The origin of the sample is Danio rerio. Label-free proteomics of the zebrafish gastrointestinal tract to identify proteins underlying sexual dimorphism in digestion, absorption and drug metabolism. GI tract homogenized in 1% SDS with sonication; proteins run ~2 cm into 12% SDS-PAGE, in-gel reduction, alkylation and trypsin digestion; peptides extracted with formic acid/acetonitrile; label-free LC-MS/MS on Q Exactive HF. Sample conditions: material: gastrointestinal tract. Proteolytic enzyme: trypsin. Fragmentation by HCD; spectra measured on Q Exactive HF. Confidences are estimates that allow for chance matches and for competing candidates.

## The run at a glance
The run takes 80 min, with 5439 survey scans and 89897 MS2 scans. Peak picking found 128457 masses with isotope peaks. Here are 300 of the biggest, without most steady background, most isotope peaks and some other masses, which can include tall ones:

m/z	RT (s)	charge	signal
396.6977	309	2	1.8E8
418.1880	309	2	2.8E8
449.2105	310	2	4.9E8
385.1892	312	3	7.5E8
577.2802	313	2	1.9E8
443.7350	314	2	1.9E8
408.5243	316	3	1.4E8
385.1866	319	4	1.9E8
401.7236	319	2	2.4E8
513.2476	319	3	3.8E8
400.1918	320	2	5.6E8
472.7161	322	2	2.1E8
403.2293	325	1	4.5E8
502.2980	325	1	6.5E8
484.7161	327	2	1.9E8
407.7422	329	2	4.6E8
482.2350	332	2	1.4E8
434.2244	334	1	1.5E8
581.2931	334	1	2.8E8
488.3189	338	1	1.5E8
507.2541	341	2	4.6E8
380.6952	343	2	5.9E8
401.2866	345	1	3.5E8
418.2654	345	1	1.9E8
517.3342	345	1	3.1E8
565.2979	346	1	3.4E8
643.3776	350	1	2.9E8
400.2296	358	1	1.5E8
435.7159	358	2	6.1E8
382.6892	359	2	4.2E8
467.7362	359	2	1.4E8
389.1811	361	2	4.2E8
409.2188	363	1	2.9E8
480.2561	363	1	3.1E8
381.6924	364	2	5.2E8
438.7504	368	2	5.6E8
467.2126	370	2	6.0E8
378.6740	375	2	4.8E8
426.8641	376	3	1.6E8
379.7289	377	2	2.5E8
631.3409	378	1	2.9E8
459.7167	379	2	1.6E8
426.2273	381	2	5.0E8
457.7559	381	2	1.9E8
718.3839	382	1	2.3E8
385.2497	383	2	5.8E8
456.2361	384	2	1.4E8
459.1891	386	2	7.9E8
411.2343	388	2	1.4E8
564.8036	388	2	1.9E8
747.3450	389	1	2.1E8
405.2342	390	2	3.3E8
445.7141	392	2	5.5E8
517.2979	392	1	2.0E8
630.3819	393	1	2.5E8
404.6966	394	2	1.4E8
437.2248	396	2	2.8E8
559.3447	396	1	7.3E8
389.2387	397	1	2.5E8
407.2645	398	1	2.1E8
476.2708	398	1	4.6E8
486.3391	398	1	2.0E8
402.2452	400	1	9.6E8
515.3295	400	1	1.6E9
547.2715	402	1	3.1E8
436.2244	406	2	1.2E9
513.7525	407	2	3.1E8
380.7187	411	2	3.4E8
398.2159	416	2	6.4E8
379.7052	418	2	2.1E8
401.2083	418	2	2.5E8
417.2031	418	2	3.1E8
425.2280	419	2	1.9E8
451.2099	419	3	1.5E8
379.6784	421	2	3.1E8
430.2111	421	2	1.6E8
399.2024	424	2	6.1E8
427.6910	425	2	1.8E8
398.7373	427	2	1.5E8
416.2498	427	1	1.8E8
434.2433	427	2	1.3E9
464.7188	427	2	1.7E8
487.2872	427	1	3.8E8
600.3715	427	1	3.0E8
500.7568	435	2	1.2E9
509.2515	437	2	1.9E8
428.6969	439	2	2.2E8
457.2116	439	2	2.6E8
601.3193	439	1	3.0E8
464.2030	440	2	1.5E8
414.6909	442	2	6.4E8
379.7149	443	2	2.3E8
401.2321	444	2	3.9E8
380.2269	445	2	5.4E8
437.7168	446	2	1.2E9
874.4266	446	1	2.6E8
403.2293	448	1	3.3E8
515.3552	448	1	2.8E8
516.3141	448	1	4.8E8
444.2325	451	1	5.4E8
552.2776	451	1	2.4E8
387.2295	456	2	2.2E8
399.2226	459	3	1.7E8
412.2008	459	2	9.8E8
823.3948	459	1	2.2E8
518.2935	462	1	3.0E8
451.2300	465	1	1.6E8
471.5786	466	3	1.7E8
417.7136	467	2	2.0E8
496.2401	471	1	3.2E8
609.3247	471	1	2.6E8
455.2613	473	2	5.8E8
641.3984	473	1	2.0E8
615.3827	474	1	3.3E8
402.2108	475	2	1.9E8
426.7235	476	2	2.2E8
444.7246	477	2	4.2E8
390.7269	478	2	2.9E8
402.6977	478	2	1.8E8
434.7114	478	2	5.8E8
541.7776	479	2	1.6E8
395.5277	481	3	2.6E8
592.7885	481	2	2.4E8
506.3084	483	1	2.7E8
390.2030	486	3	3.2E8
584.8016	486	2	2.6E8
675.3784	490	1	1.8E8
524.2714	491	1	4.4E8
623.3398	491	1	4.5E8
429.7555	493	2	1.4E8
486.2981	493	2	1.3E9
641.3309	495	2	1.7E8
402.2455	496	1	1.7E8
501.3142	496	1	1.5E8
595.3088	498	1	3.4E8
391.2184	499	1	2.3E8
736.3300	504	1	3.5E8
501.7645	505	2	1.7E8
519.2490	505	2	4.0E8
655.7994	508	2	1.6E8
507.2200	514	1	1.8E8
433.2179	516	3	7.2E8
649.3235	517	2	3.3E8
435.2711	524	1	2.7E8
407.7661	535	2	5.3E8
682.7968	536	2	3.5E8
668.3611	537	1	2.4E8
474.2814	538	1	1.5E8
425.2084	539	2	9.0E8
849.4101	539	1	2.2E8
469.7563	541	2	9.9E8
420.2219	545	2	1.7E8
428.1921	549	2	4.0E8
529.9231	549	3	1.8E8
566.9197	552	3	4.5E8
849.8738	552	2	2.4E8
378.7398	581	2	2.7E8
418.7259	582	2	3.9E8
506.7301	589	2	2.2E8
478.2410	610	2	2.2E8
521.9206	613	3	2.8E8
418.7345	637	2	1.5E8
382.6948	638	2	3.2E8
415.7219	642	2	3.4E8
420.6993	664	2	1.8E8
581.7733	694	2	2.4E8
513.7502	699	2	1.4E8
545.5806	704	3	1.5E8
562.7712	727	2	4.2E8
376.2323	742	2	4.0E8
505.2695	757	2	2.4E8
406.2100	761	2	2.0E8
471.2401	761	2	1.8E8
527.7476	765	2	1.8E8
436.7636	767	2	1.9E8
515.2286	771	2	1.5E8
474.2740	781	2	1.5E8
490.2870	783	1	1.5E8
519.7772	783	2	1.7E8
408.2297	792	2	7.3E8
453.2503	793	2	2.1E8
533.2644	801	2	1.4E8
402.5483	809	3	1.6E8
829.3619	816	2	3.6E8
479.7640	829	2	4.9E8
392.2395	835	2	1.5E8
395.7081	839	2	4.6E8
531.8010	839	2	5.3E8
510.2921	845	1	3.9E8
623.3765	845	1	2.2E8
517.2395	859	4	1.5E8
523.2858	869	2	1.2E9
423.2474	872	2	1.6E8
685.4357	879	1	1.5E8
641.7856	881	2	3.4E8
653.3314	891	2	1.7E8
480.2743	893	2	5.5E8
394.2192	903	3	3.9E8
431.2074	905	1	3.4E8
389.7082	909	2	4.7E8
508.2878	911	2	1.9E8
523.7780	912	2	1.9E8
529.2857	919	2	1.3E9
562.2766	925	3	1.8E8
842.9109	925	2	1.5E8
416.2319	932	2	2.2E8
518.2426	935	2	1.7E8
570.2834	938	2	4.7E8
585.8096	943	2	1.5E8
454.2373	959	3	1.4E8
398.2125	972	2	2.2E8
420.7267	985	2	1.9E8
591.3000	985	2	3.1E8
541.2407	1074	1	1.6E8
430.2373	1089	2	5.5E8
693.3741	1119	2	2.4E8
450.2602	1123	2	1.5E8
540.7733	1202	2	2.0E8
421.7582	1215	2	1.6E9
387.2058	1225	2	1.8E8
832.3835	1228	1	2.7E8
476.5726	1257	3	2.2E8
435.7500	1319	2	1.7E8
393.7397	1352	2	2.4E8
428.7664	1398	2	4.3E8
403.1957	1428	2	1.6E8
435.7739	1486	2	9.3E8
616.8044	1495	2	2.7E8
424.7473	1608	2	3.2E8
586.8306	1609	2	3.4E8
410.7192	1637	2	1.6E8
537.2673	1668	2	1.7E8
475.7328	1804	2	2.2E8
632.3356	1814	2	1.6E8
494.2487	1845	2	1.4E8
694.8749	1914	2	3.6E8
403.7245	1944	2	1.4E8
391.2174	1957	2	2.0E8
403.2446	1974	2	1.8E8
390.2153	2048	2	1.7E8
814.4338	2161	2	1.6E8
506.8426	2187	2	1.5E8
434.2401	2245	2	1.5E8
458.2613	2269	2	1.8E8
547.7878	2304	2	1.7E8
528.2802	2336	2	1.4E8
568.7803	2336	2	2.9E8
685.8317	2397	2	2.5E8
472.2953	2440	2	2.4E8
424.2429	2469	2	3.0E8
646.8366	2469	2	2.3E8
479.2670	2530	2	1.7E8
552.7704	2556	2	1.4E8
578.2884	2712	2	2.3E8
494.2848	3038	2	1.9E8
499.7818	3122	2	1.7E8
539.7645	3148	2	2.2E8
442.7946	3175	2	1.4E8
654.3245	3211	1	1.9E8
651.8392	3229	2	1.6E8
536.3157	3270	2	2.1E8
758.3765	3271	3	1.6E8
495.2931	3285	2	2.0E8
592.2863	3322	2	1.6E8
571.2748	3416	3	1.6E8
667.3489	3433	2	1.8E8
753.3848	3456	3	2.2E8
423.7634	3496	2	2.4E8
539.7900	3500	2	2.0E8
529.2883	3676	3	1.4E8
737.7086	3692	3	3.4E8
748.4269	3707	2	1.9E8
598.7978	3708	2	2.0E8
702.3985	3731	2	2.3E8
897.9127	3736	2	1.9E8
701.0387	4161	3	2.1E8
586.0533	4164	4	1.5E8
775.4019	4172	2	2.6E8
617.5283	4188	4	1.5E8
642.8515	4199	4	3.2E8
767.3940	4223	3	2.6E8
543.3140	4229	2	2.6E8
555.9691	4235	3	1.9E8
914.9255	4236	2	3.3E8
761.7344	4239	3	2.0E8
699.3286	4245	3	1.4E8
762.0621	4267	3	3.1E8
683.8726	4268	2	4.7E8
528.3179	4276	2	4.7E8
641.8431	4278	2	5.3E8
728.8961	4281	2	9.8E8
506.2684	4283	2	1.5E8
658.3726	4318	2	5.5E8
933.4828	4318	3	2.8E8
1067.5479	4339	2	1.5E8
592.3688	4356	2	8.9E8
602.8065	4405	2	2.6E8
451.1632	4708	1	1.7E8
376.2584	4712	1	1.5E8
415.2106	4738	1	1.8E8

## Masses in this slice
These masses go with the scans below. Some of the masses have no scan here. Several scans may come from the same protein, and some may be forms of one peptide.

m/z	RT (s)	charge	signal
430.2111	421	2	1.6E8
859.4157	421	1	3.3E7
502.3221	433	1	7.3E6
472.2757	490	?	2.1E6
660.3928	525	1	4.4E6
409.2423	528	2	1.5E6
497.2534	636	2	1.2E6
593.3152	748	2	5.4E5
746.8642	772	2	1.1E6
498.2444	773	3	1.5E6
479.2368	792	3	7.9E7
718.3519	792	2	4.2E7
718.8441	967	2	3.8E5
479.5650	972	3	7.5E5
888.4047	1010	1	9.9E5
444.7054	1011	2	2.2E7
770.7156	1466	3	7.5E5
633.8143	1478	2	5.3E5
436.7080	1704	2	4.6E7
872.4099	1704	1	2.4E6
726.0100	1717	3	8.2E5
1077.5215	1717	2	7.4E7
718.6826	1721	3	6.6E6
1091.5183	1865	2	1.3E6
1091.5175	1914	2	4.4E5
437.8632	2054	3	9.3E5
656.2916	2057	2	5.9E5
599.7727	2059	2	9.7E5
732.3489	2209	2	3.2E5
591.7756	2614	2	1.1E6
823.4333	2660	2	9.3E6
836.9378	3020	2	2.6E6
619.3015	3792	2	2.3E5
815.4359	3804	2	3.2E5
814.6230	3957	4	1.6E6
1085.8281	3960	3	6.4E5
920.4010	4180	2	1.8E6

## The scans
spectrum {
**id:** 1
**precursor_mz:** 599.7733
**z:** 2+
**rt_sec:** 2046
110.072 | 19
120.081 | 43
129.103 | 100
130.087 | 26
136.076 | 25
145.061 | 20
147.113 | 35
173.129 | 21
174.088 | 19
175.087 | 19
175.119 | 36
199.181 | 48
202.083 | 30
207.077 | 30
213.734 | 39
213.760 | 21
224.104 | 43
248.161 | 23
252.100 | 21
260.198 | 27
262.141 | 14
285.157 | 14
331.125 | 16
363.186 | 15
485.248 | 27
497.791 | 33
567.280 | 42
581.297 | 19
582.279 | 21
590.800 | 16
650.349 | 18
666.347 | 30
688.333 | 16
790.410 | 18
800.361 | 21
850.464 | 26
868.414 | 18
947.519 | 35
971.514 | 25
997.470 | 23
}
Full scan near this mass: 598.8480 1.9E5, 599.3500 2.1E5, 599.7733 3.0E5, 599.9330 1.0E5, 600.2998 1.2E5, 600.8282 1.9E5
Sequence: NSEW(+15.99)VGFDTK, 90%
Peak labels: 120.081 (imm F) | 129.103 (y1-H2O) | 130.087 (y1-NH3) | 147.113 (y1) | 174.088 (a2) | 202.083 (b2) | 248.161 (y2) | 331.125 (b3) | 363.186 (y3) | 567.280 (y5) | 666.347 (y6) | 868.414 (y7) | 997.470 (y8)

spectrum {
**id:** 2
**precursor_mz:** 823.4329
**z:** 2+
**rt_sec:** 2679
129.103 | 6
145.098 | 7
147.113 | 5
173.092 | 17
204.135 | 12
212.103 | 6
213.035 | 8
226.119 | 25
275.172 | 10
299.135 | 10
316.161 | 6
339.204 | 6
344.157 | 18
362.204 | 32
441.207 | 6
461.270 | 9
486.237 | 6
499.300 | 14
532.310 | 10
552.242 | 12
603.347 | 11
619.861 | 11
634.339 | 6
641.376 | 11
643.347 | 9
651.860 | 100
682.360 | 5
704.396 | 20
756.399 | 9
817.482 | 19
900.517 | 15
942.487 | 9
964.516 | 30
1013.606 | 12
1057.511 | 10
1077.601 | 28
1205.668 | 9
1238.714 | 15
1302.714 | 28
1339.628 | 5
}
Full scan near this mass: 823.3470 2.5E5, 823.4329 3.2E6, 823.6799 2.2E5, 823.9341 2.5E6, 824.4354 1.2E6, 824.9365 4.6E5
Sequence: ATGNPQLM(+15.99)LTAAVSAGK, 99%
Peak labels: 129.103 (y1-H2O) | 145.098 (a2) | 147.113 (y1) | 173.092 (b2) | 204.135 (y2) | 212.103 (b3-H2O) | 226.119 (internal PQ) | 275.172 (y3) | 316.161 (a4) | 339.204 (internal PQL) | 344.157 (b4) | 362.204 (y4) | 441.207 (b5) | 461.270 (y5) | 486.237 (internal PQLM(+15.99)) | 532.310 (y6) | 552.242 (b6-NH3) | 603.347 (y7) | 619.861 (y13-CH4SO^2) | 643.347 (y13-NH3^2) | 651.860 (y13^2) | 682.360 (b7) | 704.396 (y8) | 817.482 (y9) | 900.517 (y10-CH4SO) | 964.516 (y10) | 1013.606 (y11-CH4SO) | 1077.601 (y11) | 1205.668 (y12) | 1238.714 (y13-CH4SO) | 1302.714 (y13)

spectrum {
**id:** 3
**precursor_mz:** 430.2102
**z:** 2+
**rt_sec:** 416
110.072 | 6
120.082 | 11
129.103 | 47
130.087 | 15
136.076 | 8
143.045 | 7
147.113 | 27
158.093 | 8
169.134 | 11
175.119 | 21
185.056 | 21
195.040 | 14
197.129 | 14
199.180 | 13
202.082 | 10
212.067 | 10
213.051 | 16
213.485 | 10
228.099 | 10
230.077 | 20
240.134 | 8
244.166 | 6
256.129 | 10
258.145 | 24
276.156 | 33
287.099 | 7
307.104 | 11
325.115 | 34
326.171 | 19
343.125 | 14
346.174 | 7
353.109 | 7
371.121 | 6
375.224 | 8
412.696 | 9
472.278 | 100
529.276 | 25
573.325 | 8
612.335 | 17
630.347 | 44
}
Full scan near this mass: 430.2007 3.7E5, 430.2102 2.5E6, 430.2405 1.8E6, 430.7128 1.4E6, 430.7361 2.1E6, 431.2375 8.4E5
Sequence: DNGTPVEK, 99%
Peak labels: 129.103 (y1-H2O) | 130.087 (y1-NH3) | 147.113 (y1) | 169.134 (internal PV-CO) | 197.129 (internal PV) | 202.082 (a2) | 212.067 (b2-H2O) | 213.051 (b2-NH3) | 230.077 (b2) | 256.129 (internal GTP) | 258.145 (y2-H2O) | 276.156 (y2) | 287.099 (b3) | 326.171 (internal PVE) | 371.121 (b4-NH3) | 375.224 (y3) | 472.278 (y4) | 573.325 (y5) | 612.335 (y6-H2O) | 630.347 (y6)

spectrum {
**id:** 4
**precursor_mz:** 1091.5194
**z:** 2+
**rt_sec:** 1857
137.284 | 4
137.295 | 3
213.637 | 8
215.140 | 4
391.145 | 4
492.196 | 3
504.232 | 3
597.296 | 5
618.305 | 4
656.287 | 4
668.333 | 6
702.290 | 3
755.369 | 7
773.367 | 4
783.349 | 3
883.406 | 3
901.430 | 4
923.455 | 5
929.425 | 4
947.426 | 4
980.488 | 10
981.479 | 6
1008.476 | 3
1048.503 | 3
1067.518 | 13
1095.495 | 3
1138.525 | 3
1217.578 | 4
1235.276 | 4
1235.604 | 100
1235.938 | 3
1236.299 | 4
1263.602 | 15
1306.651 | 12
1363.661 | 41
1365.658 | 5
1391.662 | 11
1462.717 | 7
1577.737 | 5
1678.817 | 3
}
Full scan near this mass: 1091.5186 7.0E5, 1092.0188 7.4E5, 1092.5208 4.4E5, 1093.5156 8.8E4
Sequence: LTSSDTS(+27.99)VGAPASGPASAGTYTR, 85%
Peak labels: 215.140 (b2) | 391.145 (internal TSSD) | 504.232 (b5) | 597.296 (y5) | 618.305 (y13^2) | 668.333 (y6) | 702.290 (b7-H2O) | 755.369 (y7) | 923.455 (y9) | 929.425 (b10-H2O) | 947.426 (b10) | 980.488 (y10) | 1067.518 (y11) | 1217.578 (y13-H2O) | 1235.604 (y13) | 1306.651 (y14) | 1363.661 (y15) | 1462.717 (y16) | 1577.737 (y17) | 1678.817 (y18)

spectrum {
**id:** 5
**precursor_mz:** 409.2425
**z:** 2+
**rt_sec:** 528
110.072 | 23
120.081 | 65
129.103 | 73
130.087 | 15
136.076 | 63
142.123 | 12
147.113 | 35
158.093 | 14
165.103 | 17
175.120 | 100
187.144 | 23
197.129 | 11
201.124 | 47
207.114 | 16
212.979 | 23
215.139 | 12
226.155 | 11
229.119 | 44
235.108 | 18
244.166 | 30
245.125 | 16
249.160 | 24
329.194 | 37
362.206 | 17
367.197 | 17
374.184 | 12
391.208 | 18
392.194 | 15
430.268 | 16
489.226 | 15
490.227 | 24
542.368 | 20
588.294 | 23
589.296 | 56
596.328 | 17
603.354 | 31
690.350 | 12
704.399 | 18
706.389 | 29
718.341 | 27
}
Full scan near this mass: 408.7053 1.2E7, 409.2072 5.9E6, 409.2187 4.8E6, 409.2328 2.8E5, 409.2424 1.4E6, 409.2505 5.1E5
Compared with scan 2, the neutral mass is about 828.38 Da lighter. Shared peaks include that scan's y1, y4, y7 and y8.
Sequence: LTAAVSAGK, 80%
Peak labels: 129.103 (y1-H2O) | 130.087 (y1-NH3) | 147.113 (y1) | 187.144 (a2) | 197.129 (b2-H2O) | 215.139 (b2) | 362.206 (y4) | 603.354 (y7) | 704.399 (y8)

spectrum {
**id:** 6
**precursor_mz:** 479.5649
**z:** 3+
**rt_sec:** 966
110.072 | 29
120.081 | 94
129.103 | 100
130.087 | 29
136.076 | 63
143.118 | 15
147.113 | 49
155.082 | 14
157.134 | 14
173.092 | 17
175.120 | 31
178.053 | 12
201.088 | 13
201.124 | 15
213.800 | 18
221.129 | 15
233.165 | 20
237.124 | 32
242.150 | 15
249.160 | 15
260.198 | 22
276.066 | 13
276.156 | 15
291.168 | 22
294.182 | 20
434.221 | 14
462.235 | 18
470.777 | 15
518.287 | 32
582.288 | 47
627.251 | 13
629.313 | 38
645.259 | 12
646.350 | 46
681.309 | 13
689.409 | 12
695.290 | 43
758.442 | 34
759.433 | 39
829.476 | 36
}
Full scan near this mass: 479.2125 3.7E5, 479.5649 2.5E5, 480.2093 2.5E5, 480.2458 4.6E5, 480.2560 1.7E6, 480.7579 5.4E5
Sequence: FTGHN(+0.98)SPLYQGSK, 75%
Peak labels: 110.072 (imm H) | 120.081 (imm F) | 129.103 (y1-H2O) | 130.087 (y1-NH3) | 136.076 (imm Y) | 147.113 (y1) | 221.129 (a2) | 291.168 (y3) | 462.235 (internal LYQG) | 582.288 (y5) | 627.251 (b6-H2O) | 645.259 (b6)

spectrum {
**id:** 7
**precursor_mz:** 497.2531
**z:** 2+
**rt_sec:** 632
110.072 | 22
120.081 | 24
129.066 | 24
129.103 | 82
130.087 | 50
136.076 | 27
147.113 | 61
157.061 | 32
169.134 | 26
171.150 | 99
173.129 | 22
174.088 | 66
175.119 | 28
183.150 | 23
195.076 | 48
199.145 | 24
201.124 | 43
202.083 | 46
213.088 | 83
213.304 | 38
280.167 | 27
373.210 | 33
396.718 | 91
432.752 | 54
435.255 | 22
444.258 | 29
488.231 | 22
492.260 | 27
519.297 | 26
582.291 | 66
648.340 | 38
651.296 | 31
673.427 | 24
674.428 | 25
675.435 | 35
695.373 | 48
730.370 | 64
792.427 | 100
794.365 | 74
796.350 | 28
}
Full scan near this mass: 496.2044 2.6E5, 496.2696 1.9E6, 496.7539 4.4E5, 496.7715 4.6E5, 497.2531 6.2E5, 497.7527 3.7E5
Sequence: NSPLYQGSK, 98%
Peak labels: 129.103 (y1-H2O) | 130.087 (y1-NH3) | 136.076 (imm Y) | 147.113 (y1) | 174.088 (a2) | 202.083 (b2) | 396.718 (y7^2) | 582.291 (y5) | 695.373 (y6) | 792.427 (y7)

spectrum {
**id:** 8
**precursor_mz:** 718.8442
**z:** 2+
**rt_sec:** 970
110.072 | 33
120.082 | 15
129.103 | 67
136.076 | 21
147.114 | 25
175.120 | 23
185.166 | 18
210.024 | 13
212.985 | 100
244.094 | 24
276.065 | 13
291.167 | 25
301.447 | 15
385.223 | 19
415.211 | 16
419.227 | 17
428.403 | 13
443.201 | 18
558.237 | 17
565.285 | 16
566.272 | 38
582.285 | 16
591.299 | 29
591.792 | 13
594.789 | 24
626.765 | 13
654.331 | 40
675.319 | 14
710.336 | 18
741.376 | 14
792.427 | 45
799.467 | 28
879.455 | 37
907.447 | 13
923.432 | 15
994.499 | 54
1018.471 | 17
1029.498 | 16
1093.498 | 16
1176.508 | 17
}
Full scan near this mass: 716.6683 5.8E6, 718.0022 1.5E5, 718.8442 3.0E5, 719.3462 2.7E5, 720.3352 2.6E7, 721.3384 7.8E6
Compared with scan 7, this peptide measures about 443.18 Da heavier. Shared peaks include scan 7's y1, y5 and y7.
Sequence: FTGHN(+0.98)SPLYQGSK, 99%
Peak labels: 110.072 (imm H) | 120.082 (imm F) | 129.103 (y1-H2O) | 136.076 (imm Y) | 147.114 (y1) | 291.167 (y3) | 415.211 (a4) | 419.227 (y4) | 443.201 (b4) | 558.237 (b5) | 566.272 (y10^2) | 582.285 (y5) | 594.789 (y11^2) | 710.336 (precursor-NH3^2) | 792.427 (y7) | 879.455 (y8) | 994.499 (y9) | 1018.471 (b9)

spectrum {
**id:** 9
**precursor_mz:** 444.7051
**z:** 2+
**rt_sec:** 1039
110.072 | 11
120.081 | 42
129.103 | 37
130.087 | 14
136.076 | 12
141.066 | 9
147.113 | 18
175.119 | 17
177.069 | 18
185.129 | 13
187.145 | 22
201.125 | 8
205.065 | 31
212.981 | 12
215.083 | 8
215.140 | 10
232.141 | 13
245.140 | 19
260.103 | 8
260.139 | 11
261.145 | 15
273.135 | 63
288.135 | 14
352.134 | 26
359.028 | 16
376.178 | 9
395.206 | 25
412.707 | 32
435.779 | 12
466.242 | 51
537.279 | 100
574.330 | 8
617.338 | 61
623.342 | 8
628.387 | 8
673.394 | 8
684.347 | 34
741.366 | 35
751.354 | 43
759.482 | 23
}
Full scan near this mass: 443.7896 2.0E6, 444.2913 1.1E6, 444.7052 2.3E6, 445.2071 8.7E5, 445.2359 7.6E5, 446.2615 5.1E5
Sequence: M(+15.99)GFAAYGR, 99%
Peak labels: 120.081 (imm F) | 136.076 (imm Y) | 141.066 (b2-CH4SO) | 175.119 (y1) | 177.069 (a2) | 205.065 (b2) | 232.141 (y2) | 288.135 (b3-CH4SO) | 352.134 (b3) | 395.206 (y3) | 412.707 (precursor-CH4SO^2) | 466.242 (y4) | 537.279 (y5) | 684.347 (y6) | 741.366 (y7)

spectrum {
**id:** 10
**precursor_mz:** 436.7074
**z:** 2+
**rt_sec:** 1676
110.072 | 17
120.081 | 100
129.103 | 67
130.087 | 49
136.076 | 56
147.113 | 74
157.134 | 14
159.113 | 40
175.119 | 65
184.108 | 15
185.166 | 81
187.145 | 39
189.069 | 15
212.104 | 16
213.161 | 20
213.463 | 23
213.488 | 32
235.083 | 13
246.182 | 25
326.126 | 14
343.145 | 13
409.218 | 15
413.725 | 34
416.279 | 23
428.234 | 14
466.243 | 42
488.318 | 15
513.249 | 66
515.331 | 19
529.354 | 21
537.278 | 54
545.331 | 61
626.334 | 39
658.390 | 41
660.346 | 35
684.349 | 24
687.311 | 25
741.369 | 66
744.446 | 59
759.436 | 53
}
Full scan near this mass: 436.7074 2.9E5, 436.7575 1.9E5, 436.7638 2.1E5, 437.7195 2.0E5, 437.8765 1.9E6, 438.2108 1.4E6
Against scan 9, the neutral mass is about 16.00 Da lighter. Recurring here: scan 9's y1, y4, y5, y6 and y7. Shifted by that mass: scan 9's b2 to 189.069.
Sequence: MGFAAYGR, 99%
Peak labels: 120.081 (imm F) | 136.076 (imm Y) | 175.119 (y1) | 189.069 (b2) | 466.243 (y4) | 537.278 (y5) | 684.349 (y6) | 741.369 (y7)

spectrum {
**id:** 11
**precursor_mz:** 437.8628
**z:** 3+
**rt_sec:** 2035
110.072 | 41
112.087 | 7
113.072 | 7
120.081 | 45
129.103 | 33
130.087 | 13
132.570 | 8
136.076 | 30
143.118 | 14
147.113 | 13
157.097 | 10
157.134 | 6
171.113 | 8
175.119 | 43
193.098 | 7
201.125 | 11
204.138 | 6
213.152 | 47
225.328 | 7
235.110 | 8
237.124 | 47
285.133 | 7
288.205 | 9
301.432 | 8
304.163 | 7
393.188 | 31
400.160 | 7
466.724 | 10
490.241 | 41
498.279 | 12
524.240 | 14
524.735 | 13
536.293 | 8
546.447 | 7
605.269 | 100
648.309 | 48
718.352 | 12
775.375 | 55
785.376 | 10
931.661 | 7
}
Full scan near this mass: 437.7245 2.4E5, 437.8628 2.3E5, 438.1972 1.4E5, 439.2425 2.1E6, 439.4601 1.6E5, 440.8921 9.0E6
Sequence: TYDFHGTWER, 99%
Peak labels: 110.072 (imm H) | 112.087 (imm R-NH3) | 120.081 (imm F) | 136.076 (imm Y) | 175.119 (y1) | 237.124 (a2) | 304.163 (y2) | 393.188 (y6^2) | 400.160 (internal DFH) | 466.724 (y7^2) | 490.241 (y3) | 524.240 (y8^2) | 648.309 (y5) | 785.376 (y6)

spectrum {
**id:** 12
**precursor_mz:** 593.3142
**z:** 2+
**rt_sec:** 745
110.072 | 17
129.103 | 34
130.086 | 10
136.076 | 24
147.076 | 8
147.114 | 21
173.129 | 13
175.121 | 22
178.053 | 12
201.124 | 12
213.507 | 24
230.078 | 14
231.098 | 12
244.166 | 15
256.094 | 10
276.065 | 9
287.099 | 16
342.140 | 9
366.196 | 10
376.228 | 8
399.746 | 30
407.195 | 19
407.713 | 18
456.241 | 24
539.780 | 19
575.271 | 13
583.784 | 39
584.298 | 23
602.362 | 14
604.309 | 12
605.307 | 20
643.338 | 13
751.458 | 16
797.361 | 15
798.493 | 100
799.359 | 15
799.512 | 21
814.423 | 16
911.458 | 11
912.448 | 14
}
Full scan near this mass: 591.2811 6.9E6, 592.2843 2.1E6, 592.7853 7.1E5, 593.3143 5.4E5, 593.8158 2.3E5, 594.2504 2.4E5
Sequence: DNGTPVEK(+57.02)LR, 40%; alternatively DNGTPVE(+57.02)KLR, 30%
These differ only in where the modification sits.
Peak labels for the leading candidate: 175.121 (y1) | 230.078 (b2) | 287.099 (b3) | 399.746 (y6^2) | 602.362 (y4) | 798.493 (y6)

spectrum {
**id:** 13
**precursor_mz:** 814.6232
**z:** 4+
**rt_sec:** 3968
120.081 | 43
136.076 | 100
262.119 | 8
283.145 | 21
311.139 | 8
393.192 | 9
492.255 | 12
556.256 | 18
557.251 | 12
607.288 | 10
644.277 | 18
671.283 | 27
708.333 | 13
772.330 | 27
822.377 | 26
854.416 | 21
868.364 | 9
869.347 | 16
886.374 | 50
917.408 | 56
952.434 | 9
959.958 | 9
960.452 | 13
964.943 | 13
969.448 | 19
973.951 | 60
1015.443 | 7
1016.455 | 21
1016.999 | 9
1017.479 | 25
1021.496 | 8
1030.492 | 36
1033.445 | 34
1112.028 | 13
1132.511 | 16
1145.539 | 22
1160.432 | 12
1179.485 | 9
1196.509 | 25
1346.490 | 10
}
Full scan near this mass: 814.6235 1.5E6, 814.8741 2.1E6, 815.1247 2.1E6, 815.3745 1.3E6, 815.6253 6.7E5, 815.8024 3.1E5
Sequence: FTGHNSPLYQGSKDEGDLIYFNTDYAM(+15.99)R, 99%
Peak labels: 120.081 (imm F) | 136.076 (imm Y) | 262.119 (internal FN) | 283.145 (internal YF-CO) | 311.139 (internal YF) | 393.192 (y3) | 492.255 (y4-CH4SO) | 556.256 (y4) | 557.251 (b5) | 607.288 (y5-CH4SO) | 644.277 (b6) | 671.283 (y5) | 708.333 (y6-CH4SO) | 772.330 (y6) | 822.377 (b15-H2O^2) | 854.416 (b8) | 868.364 (y7-H2O) | 869.347 (y7-NH3) | 886.374 (y7) | 917.408 (b17^2) | 964.943 (b18-H2O^2) | 969.448 (y8-CH4SO) | 973.951 (b18^2) | 1017.479 (b9) | 1021.496 (b19-H2O^2) | 1030.492 (b19^2) | 1033.445 (y8) | 1112.028 (b20^2) | 1132.511 (y9-CH4SO) | 1145.539 (b10) | 1179.485 (y9-NH3) | 1196.509 (y9)

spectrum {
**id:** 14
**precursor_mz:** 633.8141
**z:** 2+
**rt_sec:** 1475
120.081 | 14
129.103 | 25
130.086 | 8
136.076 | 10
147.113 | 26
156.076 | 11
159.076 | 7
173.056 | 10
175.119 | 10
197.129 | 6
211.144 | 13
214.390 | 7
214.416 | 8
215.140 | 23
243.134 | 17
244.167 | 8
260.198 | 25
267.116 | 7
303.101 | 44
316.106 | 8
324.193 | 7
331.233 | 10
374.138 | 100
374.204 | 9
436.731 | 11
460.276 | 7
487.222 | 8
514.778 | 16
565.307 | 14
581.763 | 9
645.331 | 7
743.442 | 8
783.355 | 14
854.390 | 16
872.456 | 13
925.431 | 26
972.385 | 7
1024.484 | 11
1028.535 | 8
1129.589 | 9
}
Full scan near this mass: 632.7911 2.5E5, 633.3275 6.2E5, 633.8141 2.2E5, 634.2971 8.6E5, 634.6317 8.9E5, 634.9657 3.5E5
Sequence: ELVAAYEAE(+57.02)SK, 35%; alternatively ELVAAYE(+57.02)AESK, 35%
These differ only in where the modification sits.
Peak labels for the leading candidate: 129.103 (y1-H2O) | 130.086 (y1-NH3) | 136.076 (imm Y) | 147.113 (y1) | 215.140 (a2) | 243.134 (b2) | 324.193 (b3-H2O) | 783.355 (y6) | 854.390 (y7) | 925.431 (y8)

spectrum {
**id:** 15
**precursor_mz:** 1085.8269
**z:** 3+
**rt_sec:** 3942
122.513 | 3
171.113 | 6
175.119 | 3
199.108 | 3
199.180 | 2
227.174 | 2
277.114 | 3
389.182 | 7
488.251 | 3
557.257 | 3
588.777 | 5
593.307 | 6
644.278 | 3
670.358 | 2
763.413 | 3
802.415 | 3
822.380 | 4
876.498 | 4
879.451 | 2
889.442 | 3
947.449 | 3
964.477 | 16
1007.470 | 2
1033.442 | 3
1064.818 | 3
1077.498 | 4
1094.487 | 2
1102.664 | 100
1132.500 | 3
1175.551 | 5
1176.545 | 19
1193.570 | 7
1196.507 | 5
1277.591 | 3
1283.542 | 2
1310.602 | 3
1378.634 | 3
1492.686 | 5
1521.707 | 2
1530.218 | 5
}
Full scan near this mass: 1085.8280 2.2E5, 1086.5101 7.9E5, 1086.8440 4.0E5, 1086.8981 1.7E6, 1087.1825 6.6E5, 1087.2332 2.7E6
Same neutral mass as scan 13, in a different charge state and at about the same time. Recurring here: scan 13's b6, y8 and y9.
Sequence: FTGHNSPLYQGSKDEGDLIYFNTDYAM(+15.99)R, 60%
Peak labels: 175.119 (y1) | 644.278 (b6) | 822.380 (b15-H2O^2) | 1033.442 (y8) | 1176.545 (b21-H2O^2) | 1196.507 (y9)

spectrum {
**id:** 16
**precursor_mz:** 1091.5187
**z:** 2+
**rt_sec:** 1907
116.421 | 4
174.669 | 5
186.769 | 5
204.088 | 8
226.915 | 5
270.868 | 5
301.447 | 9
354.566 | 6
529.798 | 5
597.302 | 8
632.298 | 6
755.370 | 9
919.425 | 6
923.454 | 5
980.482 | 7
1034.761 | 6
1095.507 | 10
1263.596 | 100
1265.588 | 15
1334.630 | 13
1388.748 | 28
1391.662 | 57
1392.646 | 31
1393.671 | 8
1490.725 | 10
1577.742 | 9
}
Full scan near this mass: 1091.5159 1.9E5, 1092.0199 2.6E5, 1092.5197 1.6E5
Sequence: LTSSDTSVGAPAS(+27.99)GPASAGTYTR, 40%
Peak labels: 597.302 (y5) | 632.298 (y13^2) | 755.370 (y7) | 919.425 (b10) | 923.454 (y9) | 980.482 (y10) | 1095.507 (y11) | 1263.596 (y13) | 1334.630 (y14) | 1391.662 (y15) | 1490.725 (y16) | 1577.742 (y17)

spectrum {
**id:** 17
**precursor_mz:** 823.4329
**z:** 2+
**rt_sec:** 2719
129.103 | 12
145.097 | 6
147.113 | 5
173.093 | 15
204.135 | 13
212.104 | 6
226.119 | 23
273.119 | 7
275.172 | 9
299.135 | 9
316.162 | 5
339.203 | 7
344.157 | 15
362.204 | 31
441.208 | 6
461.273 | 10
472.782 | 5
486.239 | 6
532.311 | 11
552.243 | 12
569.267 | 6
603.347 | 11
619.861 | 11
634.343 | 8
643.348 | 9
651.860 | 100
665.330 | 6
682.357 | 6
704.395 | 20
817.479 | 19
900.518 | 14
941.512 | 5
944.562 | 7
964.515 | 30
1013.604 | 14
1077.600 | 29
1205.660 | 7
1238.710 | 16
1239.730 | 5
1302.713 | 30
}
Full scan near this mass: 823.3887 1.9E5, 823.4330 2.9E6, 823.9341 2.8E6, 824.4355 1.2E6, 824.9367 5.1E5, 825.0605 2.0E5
Same precursor as scan 2. Recurring here: scan 2's y7, y8, y9, y10, y11, y12, y13 and y13^2.
Sequence: ATGNPQLM(+15.99)LTAAVSAGK, 99%
Peak labels: 129.103 (y1-H2O) | 145.097 (a2) | 147.113 (y1) | 173.093 (b2) | 204.135 (y2) | 212.104 (b3-H2O) | 226.119 (internal PQ) | 273.119 (internal TGN) | 275.172 (y3) | 316.162 (a4) | 339.203 (internal PQL) | 344.157 (b4) | 362.204 (y4) | 441.208 (b5) | 461.273 (y5) | 486.239 (internal PQLM(+15.99)) | 532.311 (y6) | 552.243 (b6-NH3) | 569.267 (b6) | 603.347 (y7) | 619.861 (y13-CH4SO^2) | 643.348 (y13-NH3^2) | 651.860 (y13^2) | 665.330 (b7-NH3) | 682.357 (b7) | 704.395 (y8) | 817.479 (y9) | 900.518 (y10-CH4SO) | 964.515 (y10) | 1013.604 (y11-CH4SO) | 1077.600 (y11) | 1205.660 (y12) | 1238.710 (y13-CH4SO) | 1302.713 (y13)

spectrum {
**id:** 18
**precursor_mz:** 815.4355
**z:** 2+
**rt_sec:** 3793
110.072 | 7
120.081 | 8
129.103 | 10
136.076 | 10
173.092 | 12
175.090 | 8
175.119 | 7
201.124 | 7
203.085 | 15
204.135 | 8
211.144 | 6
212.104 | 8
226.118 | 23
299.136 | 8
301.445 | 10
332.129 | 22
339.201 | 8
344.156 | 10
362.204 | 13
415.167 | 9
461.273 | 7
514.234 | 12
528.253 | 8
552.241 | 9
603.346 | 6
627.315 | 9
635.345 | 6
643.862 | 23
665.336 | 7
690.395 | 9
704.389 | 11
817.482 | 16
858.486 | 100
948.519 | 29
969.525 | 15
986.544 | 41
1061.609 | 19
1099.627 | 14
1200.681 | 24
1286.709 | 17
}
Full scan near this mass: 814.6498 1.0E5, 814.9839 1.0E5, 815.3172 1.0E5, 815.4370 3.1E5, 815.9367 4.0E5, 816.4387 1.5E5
Compared with scan 2, this peptide measures about 15.99 Da lighter. Recurring here: that scan's b2, b4, y2, y4, y5, y7, y8 and y9. Shifted by that mass, divided by the ion's charge: that scan's y10 to 948.519, y11 to 1061.609, y13 to 1286.709, y13^2 to 643.862.
Sequence: ATGNPQLMLTAAVSAGK, 99%
Peak labels: 129.103 (y1-H2O) | 173.092 (b2) | 204.135 (y2) | 212.104 (b3-H2O) | 339.201 (internal PQL) | 344.156 (b4) | 362.204 (y4) | 461.273 (y5) | 552.241 (b6-NH3) | 603.346 (y7) | 635.345 (y13-NH3^2) | 643.862 (y13^2) | 704.389 (y8) | 817.482 (y9) | 948.519 (y10) | 1061.609 (y11) | 1286.709 (y13)

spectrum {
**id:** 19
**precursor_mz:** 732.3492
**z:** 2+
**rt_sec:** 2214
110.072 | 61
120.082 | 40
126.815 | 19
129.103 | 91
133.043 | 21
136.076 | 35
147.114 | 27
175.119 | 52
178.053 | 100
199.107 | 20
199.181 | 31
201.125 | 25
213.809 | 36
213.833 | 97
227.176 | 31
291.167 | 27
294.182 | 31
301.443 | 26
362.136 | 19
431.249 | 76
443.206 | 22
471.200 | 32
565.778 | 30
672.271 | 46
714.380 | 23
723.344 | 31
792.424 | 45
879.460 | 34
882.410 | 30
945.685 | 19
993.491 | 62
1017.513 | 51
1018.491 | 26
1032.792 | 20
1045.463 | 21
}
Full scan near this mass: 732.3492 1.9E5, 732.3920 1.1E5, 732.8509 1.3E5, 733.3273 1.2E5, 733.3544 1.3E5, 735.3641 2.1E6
Against scan 8, this peptide measures about 27.01 Da heavier. Recurring here: scan 8's y1, y3, y7 and y8. Moved by the same mass: that scan's b9 to 1045.463.
Sequence: (+27.99)-FTGHNSPLYQGSK, 75%; alternatively FT(+27.99)GHNSPLYQGSK, 10%
These differ only in where the modification sits.
Peak labels for the leading candidate: 110.072 (imm H) | 120.082 (imm F) | 129.103 (y1-H2O) | 136.076 (imm Y) | 147.114 (y1) | 291.167 (y3) | 443.206 (a4) | 471.200 (b4) | 565.778 (y10^2) | 672.271 (b6) | 723.344 (precursor-H2O^2) | 792.424 (y7) | 879.460 (y8) | 882.410 (b8) | 993.491 (y9) | 1045.463 (b9)

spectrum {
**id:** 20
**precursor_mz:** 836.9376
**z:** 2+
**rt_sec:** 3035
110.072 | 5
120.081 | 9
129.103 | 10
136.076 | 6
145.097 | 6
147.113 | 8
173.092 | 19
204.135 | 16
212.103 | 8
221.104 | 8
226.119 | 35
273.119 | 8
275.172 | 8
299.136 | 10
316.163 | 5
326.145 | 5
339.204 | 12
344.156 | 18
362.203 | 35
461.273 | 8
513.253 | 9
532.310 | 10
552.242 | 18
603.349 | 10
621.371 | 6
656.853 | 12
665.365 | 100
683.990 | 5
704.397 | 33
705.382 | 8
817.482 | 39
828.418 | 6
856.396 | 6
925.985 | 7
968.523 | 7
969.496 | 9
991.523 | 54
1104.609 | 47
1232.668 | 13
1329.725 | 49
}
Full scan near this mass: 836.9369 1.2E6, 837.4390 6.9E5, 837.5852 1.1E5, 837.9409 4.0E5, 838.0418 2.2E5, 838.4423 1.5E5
Sequence: unknown

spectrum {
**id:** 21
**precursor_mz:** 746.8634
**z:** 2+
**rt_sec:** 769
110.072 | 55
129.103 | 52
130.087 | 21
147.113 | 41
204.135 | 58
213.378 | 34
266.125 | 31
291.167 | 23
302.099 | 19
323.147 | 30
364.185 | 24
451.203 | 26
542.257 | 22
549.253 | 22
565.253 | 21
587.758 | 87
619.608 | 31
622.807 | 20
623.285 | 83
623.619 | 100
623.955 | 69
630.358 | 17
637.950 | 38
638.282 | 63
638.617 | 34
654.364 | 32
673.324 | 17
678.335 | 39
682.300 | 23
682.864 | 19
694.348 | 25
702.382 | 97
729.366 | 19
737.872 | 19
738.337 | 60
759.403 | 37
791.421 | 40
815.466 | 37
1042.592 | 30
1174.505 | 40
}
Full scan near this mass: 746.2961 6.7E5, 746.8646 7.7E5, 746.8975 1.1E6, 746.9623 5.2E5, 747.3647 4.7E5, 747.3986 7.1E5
Sequence: FTGH(+57.02)NSPLYQGSK, 35%
Peak labels: 110.072 (imm H) | 129.103 (y1-H2O) | 130.087 (y1-NH3) | 147.113 (y1) | 291.167 (y3) | 565.253 (y5-NH3) | 622.807 (y11^2) | 673.324 (y12^2) | 678.335 (y6-NH3) | 738.337 (precursor-NH3^2)

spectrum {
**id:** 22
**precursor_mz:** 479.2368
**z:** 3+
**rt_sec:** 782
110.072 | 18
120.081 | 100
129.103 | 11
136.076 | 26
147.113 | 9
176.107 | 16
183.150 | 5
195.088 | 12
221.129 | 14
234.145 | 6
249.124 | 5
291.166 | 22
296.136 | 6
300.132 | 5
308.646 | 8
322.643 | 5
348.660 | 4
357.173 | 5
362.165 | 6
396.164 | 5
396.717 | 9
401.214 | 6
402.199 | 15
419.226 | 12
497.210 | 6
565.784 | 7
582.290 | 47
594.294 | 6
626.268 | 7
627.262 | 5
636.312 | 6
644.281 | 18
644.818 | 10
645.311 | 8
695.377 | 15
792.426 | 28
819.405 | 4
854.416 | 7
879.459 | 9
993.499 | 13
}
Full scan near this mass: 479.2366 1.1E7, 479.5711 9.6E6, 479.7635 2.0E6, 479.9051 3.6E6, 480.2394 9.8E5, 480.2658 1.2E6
Against scan 8, this peptide measures about 0.99 Da lighter. The peaks in common include scan 8's y1, y3, y4, y5, y7 and y8. Moved by the same mass, divided by the ion's charge: that scan's y9 to 993.499, y10^2 to 565.784, y11^2 to 594.294.
Sequence: FTGHNSPLYQGSK, 99%
Peak labels: 110.072 (imm H) | 120.081 (imm F) | 129.103 (y1-H2O) | 136.076 (imm Y) | 147.113 (y1) | 195.088 (internal GH) | 221.129 (a2) | 234.145 (y2) | 249.124 (b2) | 291.166 (y3) | 296.136 (internal TGH) | 322.643 (b6^2) | 362.165 (b7-H2O^2) | 396.164 (internal GHNS) | 396.717 (y7^2) | 401.214 (y4-H2O) | 402.199 (y4-NH3) | 419.226 (y4) | 565.784 (y10^2) | 582.290 (y5) | 594.294 (y11^2) | 626.268 (b6-H2O) | 636.312 (y12-NH3^2) | 644.281 (b6) | 644.818 (y12^2) | 695.377 (y6) | 792.426 (y7) | 854.416 (b8) | 879.459 (y8) | 993.499 (y9)

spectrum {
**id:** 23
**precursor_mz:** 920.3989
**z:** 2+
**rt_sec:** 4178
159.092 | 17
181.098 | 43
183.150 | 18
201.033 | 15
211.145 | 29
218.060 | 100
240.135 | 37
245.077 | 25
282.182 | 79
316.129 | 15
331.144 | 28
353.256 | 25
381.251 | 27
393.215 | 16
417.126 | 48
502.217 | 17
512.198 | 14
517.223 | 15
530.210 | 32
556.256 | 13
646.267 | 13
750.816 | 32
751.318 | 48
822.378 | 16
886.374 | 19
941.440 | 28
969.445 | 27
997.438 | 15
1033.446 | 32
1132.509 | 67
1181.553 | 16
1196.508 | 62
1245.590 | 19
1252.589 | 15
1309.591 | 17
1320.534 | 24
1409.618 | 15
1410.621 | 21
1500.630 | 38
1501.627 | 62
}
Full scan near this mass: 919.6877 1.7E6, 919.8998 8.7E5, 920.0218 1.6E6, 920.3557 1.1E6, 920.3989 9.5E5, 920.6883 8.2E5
Sequence: DEGDLIYFNTDYAM(+15.99)R with an M+1 precursor, 99%
Peak labels: 245.077 (b2) | 417.126 (b4) | 502.217 (a5) | 512.198 (b5-H2O) | 517.223 (y8^2) | 530.210 (b5) | 556.256 (y4) | 822.378 (y7-CH4SO) | 886.374 (y7) | 969.445 (y8-CH4SO) | 1033.446 (y8) | 1132.509 (y9-CH4SO) | 1196.508 (y9) | 1245.590 (y10-CH4SO) | 1309.591 (y10) | 1500.630 (b13-NH3) | 1501.627 (b13-NH3 isotope)

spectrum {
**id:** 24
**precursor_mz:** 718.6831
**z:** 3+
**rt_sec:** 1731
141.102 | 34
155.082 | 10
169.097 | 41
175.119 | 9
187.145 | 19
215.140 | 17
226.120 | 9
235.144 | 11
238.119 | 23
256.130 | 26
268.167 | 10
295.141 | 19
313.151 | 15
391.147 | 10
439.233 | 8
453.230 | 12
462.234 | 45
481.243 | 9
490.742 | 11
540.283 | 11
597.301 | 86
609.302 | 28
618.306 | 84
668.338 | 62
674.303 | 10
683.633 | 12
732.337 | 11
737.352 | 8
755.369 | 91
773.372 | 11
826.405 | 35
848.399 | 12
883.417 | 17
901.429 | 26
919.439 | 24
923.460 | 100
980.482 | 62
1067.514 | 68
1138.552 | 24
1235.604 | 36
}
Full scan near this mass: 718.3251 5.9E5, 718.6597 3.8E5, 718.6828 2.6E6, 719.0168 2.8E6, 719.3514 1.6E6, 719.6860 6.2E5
Relative to scan 4, the neutral mass is about 28.00 Da lighter. Shared peaks include that scan's y5, y6, y7, y9, y10, y11, y13 and y13^2. Moved by the same mass: that scan's b10 to 919.439.
Sequence: LTSSDTSVGAPASGPASAGTYTR, 99%
Peak labels: 141.102 (internal AP-CO) | 155.082 (internal GP) | 169.097 (internal AP) | 175.119 (y1) | 187.145 (a2) | 215.140 (b2) | 226.120 (internal GAP) | 238.119 (internal PAS-H2O) | 256.130 (internal PAS) | 313.151 (internal PASG) | 391.147 (internal TSSD) | 439.233 (y3) | 453.230 (y9-H2O^2) | 462.234 (y9^2) | 481.243 (internal PASGPA) | 490.742 (y10^2) | 540.283 (y4) | 597.301 (y5) | 609.302 (y13-H2O^2) | 618.306 (y13^2) | 668.338 (y6) | 674.303 (b7-H2O) | 737.352 (y7-H2O) | 755.369 (y7) | 773.372 (b8-H2O) | 826.405 (y8) | 848.399 (b9) | 883.417 (y19^2) | 901.429 (b10-H2O) | 919.439 (b10) | 923.460 (y9) | 980.482 (y10) | 1067.514 (y11) | 1138.552 (y12) | 1235.604 (y13)

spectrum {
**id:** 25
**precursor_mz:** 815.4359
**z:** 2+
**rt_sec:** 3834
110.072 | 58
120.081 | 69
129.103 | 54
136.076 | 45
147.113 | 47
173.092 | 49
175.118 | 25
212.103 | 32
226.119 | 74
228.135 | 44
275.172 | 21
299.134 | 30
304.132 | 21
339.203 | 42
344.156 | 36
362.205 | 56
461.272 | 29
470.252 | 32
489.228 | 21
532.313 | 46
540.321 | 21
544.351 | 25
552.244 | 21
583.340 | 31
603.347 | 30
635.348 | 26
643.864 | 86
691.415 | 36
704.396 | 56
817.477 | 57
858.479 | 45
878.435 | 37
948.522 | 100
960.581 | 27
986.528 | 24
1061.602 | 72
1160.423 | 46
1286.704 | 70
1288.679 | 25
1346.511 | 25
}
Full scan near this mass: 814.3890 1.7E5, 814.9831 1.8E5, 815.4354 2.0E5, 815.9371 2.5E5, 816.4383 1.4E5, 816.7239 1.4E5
Same precursor as scan 18. Recurring here: that scan's y5, y7, y8, y9, y10, y11, y13 and y13^2.
Sequence: ATGNPQLMLTAAVSAGK, 99%
Peak labels: 129.103 (y1-H2O) | 147.113 (y1) | 173.092 (b2) | 212.103 (b3-H2O) | 226.119 (internal PQ) | 275.172 (y3) | 339.203 (internal PQL) | 344.156 (b4) | 362.205 (y4) | 461.272 (y5) | 532.313 (y6) | 552.244 (b6-NH3) | 603.347 (y7) | 635.348 (y13-NH3^2) | 643.864 (y13^2) | 704.396 (y8) | 817.477 (y9) | 948.522 (y10) | 1061.602 (y11) | 1286.704 (y13)

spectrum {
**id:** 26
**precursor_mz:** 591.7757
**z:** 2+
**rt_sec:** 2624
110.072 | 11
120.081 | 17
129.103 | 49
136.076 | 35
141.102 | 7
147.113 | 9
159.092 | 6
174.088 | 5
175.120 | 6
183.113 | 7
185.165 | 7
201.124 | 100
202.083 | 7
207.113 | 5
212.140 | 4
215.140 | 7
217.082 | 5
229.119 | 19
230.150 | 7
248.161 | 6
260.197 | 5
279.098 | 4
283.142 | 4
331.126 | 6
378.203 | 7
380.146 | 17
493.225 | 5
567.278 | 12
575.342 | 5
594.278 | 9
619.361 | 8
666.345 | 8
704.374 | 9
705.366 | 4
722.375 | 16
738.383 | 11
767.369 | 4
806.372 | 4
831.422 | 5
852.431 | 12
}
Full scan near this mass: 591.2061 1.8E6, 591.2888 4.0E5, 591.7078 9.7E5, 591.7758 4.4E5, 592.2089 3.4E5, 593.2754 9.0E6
Compared with scan 1, the neutral mass is about 16.00 Da lighter. Shared peaks include that scan's b2, b3, y1, y2, y5 and y6. Shifted by that mass: that scan's y7 to 852.431.
Sequence: NSEWVGFDTK, 99%
Peak labels: 120.081 (imm F) | 129.103 (y1-H2O) | 147.113 (y1) | 159.092 (imm W) | 174.088 (a2) | 202.083 (b2) | 230.150 (y2-H2O) | 248.161 (y2) | 331.126 (b3) | 493.225 (y4-NH3) | 567.278 (y5) | 666.345 (y6) | 852.431 (y7)

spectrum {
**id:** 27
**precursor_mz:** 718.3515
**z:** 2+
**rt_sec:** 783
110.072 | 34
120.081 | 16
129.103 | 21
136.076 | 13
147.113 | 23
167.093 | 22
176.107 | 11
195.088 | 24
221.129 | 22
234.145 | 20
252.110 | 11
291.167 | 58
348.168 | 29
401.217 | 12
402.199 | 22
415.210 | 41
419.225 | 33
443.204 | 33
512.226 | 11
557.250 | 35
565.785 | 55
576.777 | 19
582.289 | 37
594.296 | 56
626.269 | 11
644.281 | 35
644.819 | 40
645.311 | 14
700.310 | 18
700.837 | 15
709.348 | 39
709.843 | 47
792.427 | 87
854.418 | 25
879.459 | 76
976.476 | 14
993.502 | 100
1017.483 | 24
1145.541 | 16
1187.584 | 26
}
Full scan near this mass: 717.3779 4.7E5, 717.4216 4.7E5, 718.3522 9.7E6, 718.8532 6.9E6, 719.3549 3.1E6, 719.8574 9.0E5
The same neutral mass as scan 22, at another charge and at about the same time. Shared peaks include that scan's y4, y5, y7, y8, y9, y10^2, y11^2 and y12^2.
Sequence: FTGHNSPLYQGSK, 99%
Peak labels: 110.072 (imm H) | 120.081 (imm F) | 129.103 (y1-H2O) | 136.076 (imm Y) | 147.113 (y1) | 167.093 (internal GH-CO) | 195.088 (internal GH) | 221.129 (a2) | 234.145 (y2) | 252.110 (internal HN) | 291.167 (y3) | 401.217 (y4-H2O) | 402.199 (y4-NH3) | 415.210 (a4) | 419.225 (y4) | 443.204 (b4) | 557.250 (b5) | 565.785 (y10^2) | 582.289 (y5) | 594.296 (y11^2) | 626.269 (b6-H2O) | 644.281 (b6) | 644.819 (y12^2) | 709.348 (precursor-H2O^2) | 709.843 (precursor-NH3^2) | 792.427 (y7) | 854.418 (b8) | 879.459 (y8) | 976.476 (y9-NH3) | 993.502 (y9) | 1017.483 (b9) | 1145.541 (b10) | 1187.584 (y11)

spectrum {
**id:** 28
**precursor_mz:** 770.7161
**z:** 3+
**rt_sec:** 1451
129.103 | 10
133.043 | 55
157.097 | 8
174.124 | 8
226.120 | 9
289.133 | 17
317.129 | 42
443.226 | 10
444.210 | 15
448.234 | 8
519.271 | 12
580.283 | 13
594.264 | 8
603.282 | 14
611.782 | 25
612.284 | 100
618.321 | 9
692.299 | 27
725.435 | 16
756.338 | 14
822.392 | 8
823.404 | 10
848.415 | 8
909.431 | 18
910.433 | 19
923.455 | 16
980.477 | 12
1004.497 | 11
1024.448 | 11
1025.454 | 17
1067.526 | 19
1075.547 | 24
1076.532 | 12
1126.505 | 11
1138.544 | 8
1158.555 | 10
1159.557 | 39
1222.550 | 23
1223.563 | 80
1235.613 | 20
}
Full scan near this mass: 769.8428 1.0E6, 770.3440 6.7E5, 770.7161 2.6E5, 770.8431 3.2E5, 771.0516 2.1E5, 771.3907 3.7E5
Relative to scan 24, this peptide measures about 156.10 Da heavier. Shared peaks include scan 24's y9, y10, y11, y12 and y13. Moved by the same mass: that scan's b9 to 1004.497 (b10 here), b10 to 1075.547 (b11 here).
Sequence: RLTSSDTSVGAPASGPASAGTYTR, 90%
Peak labels: 580.283 (y5-NH3) | 848.415 (b8) | 923.455 (y9) | 980.477 (y10) | 1004.497 (b10) | 1067.526 (y11) | 1075.547 (b11) | 1138.544 (y12) | 1235.613 (y13)

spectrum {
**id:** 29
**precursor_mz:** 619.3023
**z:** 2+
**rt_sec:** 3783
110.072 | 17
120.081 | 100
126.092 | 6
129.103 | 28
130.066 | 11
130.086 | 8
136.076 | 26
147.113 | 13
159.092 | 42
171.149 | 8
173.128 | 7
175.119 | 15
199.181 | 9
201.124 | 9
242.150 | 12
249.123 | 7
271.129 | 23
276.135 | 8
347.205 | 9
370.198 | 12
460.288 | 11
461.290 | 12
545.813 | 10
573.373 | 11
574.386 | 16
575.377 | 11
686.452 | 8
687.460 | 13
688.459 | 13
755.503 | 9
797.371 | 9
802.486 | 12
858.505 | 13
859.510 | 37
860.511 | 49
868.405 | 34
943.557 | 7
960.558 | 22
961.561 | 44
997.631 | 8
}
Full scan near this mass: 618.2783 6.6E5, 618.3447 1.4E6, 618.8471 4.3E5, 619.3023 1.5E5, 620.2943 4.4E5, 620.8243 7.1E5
Sequence: (+27.99)-ELVAAYEAESK, 40%
Peak labels: 129.103 (y1-H2O) | 130.086 (y1-NH3) | 136.076 (imm Y) | 147.113 (y1) | 271.129 (b2) | 370.198 (b3) | 797.371 (y7) | 868.405 (y8)

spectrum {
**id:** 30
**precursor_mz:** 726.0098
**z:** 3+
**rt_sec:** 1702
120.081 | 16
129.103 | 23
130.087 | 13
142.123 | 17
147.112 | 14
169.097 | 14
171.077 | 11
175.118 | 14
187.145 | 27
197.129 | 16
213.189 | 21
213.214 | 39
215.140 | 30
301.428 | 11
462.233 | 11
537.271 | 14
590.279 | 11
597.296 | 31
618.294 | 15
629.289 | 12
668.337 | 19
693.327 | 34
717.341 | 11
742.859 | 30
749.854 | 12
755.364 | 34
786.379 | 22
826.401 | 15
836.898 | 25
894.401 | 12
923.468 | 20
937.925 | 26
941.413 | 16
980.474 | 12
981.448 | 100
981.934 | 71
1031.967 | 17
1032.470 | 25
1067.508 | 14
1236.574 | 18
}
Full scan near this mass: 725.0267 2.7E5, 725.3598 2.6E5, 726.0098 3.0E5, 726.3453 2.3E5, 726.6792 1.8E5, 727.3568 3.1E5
Sequence: no peptide assigned

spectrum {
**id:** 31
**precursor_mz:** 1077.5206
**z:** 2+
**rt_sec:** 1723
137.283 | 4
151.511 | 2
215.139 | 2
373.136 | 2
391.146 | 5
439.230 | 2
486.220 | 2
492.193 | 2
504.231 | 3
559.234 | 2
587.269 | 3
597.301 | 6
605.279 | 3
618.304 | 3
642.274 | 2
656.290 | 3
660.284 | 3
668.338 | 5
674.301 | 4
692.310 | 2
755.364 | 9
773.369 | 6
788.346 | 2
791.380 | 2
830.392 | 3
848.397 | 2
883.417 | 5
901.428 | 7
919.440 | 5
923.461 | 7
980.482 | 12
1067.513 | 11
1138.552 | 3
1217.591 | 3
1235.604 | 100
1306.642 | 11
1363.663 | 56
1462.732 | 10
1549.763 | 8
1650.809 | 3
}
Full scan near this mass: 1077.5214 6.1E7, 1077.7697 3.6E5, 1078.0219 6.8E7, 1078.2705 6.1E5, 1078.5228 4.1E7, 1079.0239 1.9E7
The same neutral mass as scan 24, in a different charge state and at about the same time. Shared peaks include scan 24's y7, y9, y10, y11, y12, y13, y13^2 and y19^2.
Sequence: LTSSDTSVGAPASGPASAGTYTR, 99%
Peak labels: 215.139 (b2) | 391.146 (internal TSSD) | 439.230 (y3) | 486.220 (b5-H2O) | 504.231 (b5) | 587.269 (b6-H2O) | 597.301 (y5) | 605.279 (b6) | 618.304 (y13^2) | 668.338 (y6) | 674.301 (b7-H2O) | 692.310 (b7) | 755.364 (y7) | 773.369 (b8-H2O) | 791.380 (b8) | 830.392 (b9-H2O) | 848.397 (b9) | 883.417 (y19^2) | 901.428 (b10-H2O) | 919.440 (b10) | 923.461 (y9) | 980.482 (y10) | 1067.513 (y11) | 1138.552 (y12) | 1217.591 (y13-H2O) | 1235.604 (y13) | 1306.642 (y14) | 1363.663 (y15) | 1462.732 (y16) | 1549.763 (y17) | 1650.809 (y18)

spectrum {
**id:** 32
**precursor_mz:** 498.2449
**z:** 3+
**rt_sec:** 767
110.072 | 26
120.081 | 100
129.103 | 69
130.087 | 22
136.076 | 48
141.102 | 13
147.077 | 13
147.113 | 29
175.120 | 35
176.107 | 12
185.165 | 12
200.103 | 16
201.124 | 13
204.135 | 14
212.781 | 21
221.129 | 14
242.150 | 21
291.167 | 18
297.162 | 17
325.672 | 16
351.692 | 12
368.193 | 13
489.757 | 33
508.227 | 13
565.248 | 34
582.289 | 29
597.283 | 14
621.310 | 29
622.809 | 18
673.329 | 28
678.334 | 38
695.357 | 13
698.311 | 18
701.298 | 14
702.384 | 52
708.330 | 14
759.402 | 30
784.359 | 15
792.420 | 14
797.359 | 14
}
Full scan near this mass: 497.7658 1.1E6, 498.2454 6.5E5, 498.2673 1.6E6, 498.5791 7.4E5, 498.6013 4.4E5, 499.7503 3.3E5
Relative to scan 22, this peptide measures about 57.02 Da heavier. Recurring here: that scan's y1, y3, y5 and y7. Shifted by that mass, divided by the ion's charge: that scan's b6 to 701.298, y11^2 to 622.809, y12^2 to 673.329.
Sequence: FTGH(+57.02)NSPLYQGSK, 70%
Peak labels: 110.072 (imm H) | 120.081 (imm F) | 129.103 (y1-H2O) | 130.087 (y1-NH3) | 136.076 (imm Y) | 147.113 (y1) | 221.129 (a2) | 291.167 (y3) | 582.289 (y5) | 622.809 (y11^2) | 673.329 (y12^2) | 701.298 (b6) | 792.420 (y7)

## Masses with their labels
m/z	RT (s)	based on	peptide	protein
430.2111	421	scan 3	DNGTPVEK	chia.3
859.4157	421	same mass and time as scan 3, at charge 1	DNGTPVEK	chia.3
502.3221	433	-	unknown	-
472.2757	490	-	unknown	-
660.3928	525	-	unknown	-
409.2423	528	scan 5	LTAAVSAGK (uncertain)	chia.3, if the peptide is right
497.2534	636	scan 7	NSPLYQGSK	chia.3
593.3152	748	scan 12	DNGTPVEK(+57.02)LR (only a guess)	chia.3, if the peptide is right
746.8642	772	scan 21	FTGH(+57.02)NSPLYQGSK (only a guess)	chia.3, if the peptide is right
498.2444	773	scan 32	FTGH(+57.02)NSPLYQGSK (uncertain)	chia.3, if the peptide is right
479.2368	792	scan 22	FTGHNSPLYQGSK	chia.3
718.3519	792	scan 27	FTGHNSPLYQGSK	chia.3
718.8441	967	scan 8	FTGHN(+0.98)SPLYQGSK	chia.3
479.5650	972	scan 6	FTGHN(+0.98)SPLYQGSK (uncertain)	chia.3, if the peptide is right
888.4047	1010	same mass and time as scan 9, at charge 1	M(+15.99)GFAAYGR	chia.3
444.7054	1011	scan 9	M(+15.99)GFAAYGR	chia.3
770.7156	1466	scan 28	RLTSSDTSVGAPASGPASAGTYTR	chia.3
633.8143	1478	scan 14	ELVAAYEAE(+57.02)SK (only a guess)	chia.3, if the peptide is right
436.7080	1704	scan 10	MGFAAYGR	chia.3
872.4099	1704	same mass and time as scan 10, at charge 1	MGFAAYGR	chia.3
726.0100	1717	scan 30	unknown	-
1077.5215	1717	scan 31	LTSSDTSVGAPASGPASAGTYTR	chia.3
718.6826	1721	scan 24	LTSSDTSVGAPASGPASAGTYTR	chia.3
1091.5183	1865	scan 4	LTSSDTS(+27.99)VGAPASGPASAGTYTR	chia.3
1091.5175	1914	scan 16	LTSSDTSVGAPAS(+27.99)GPASAGTYTR (only a guess)	chia.3, if the peptide is right
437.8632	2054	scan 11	TYDFHGTWER	chia.3
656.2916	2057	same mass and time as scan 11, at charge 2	TYDFHGTWER	chia.3
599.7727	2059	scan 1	NSEW(+15.99)VGFDTK	chia.3
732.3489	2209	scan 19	(+27.99)-FTGHNSPLYQGSK (site uncertain)	chia.3
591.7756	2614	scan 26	NSEWVGFDTK	chia.3
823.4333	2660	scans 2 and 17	ATGNPQLM(+15.99)LTAAVSAGK	chia.3
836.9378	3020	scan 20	unknown	-
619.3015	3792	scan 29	(+27.99)-ELVAAYEAESK (only a guess)	chia.3, if the peptide is right
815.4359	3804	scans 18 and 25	ATGNPQLMLTAAVSAGK	chia.3
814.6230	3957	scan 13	FTGHNSPLYQGSKDEGDLIYFNTDYAM(+15.99)R	chia.3
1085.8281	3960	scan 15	FTGHNSPLYQGSKDEGDLIYFNTDYAM(+15.99)R (uncertain)	chia.3, if the peptide is right
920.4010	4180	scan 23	DEGDLIYFNTDYAM(+15.99)R with an M+1 precursor	chia.3

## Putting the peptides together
- Scans 1, 2, 3, 4, 7, 8, 9, 10, 11, 13, 17, 18, 19, 22, 23, 24, 25, 26, 27, 28 and 31: 11 peptides of Chitinase, acidic.3 isoform X1 (chia.3, A0AC58GPZ0). These scans cover residues 172-188, 211-248, 252-259, 262-269, 272-295 and 328-337 of its 471 residues. Scans 5, 6, 12, 14, 15, 16, 21, 29 and 32 may belong here too.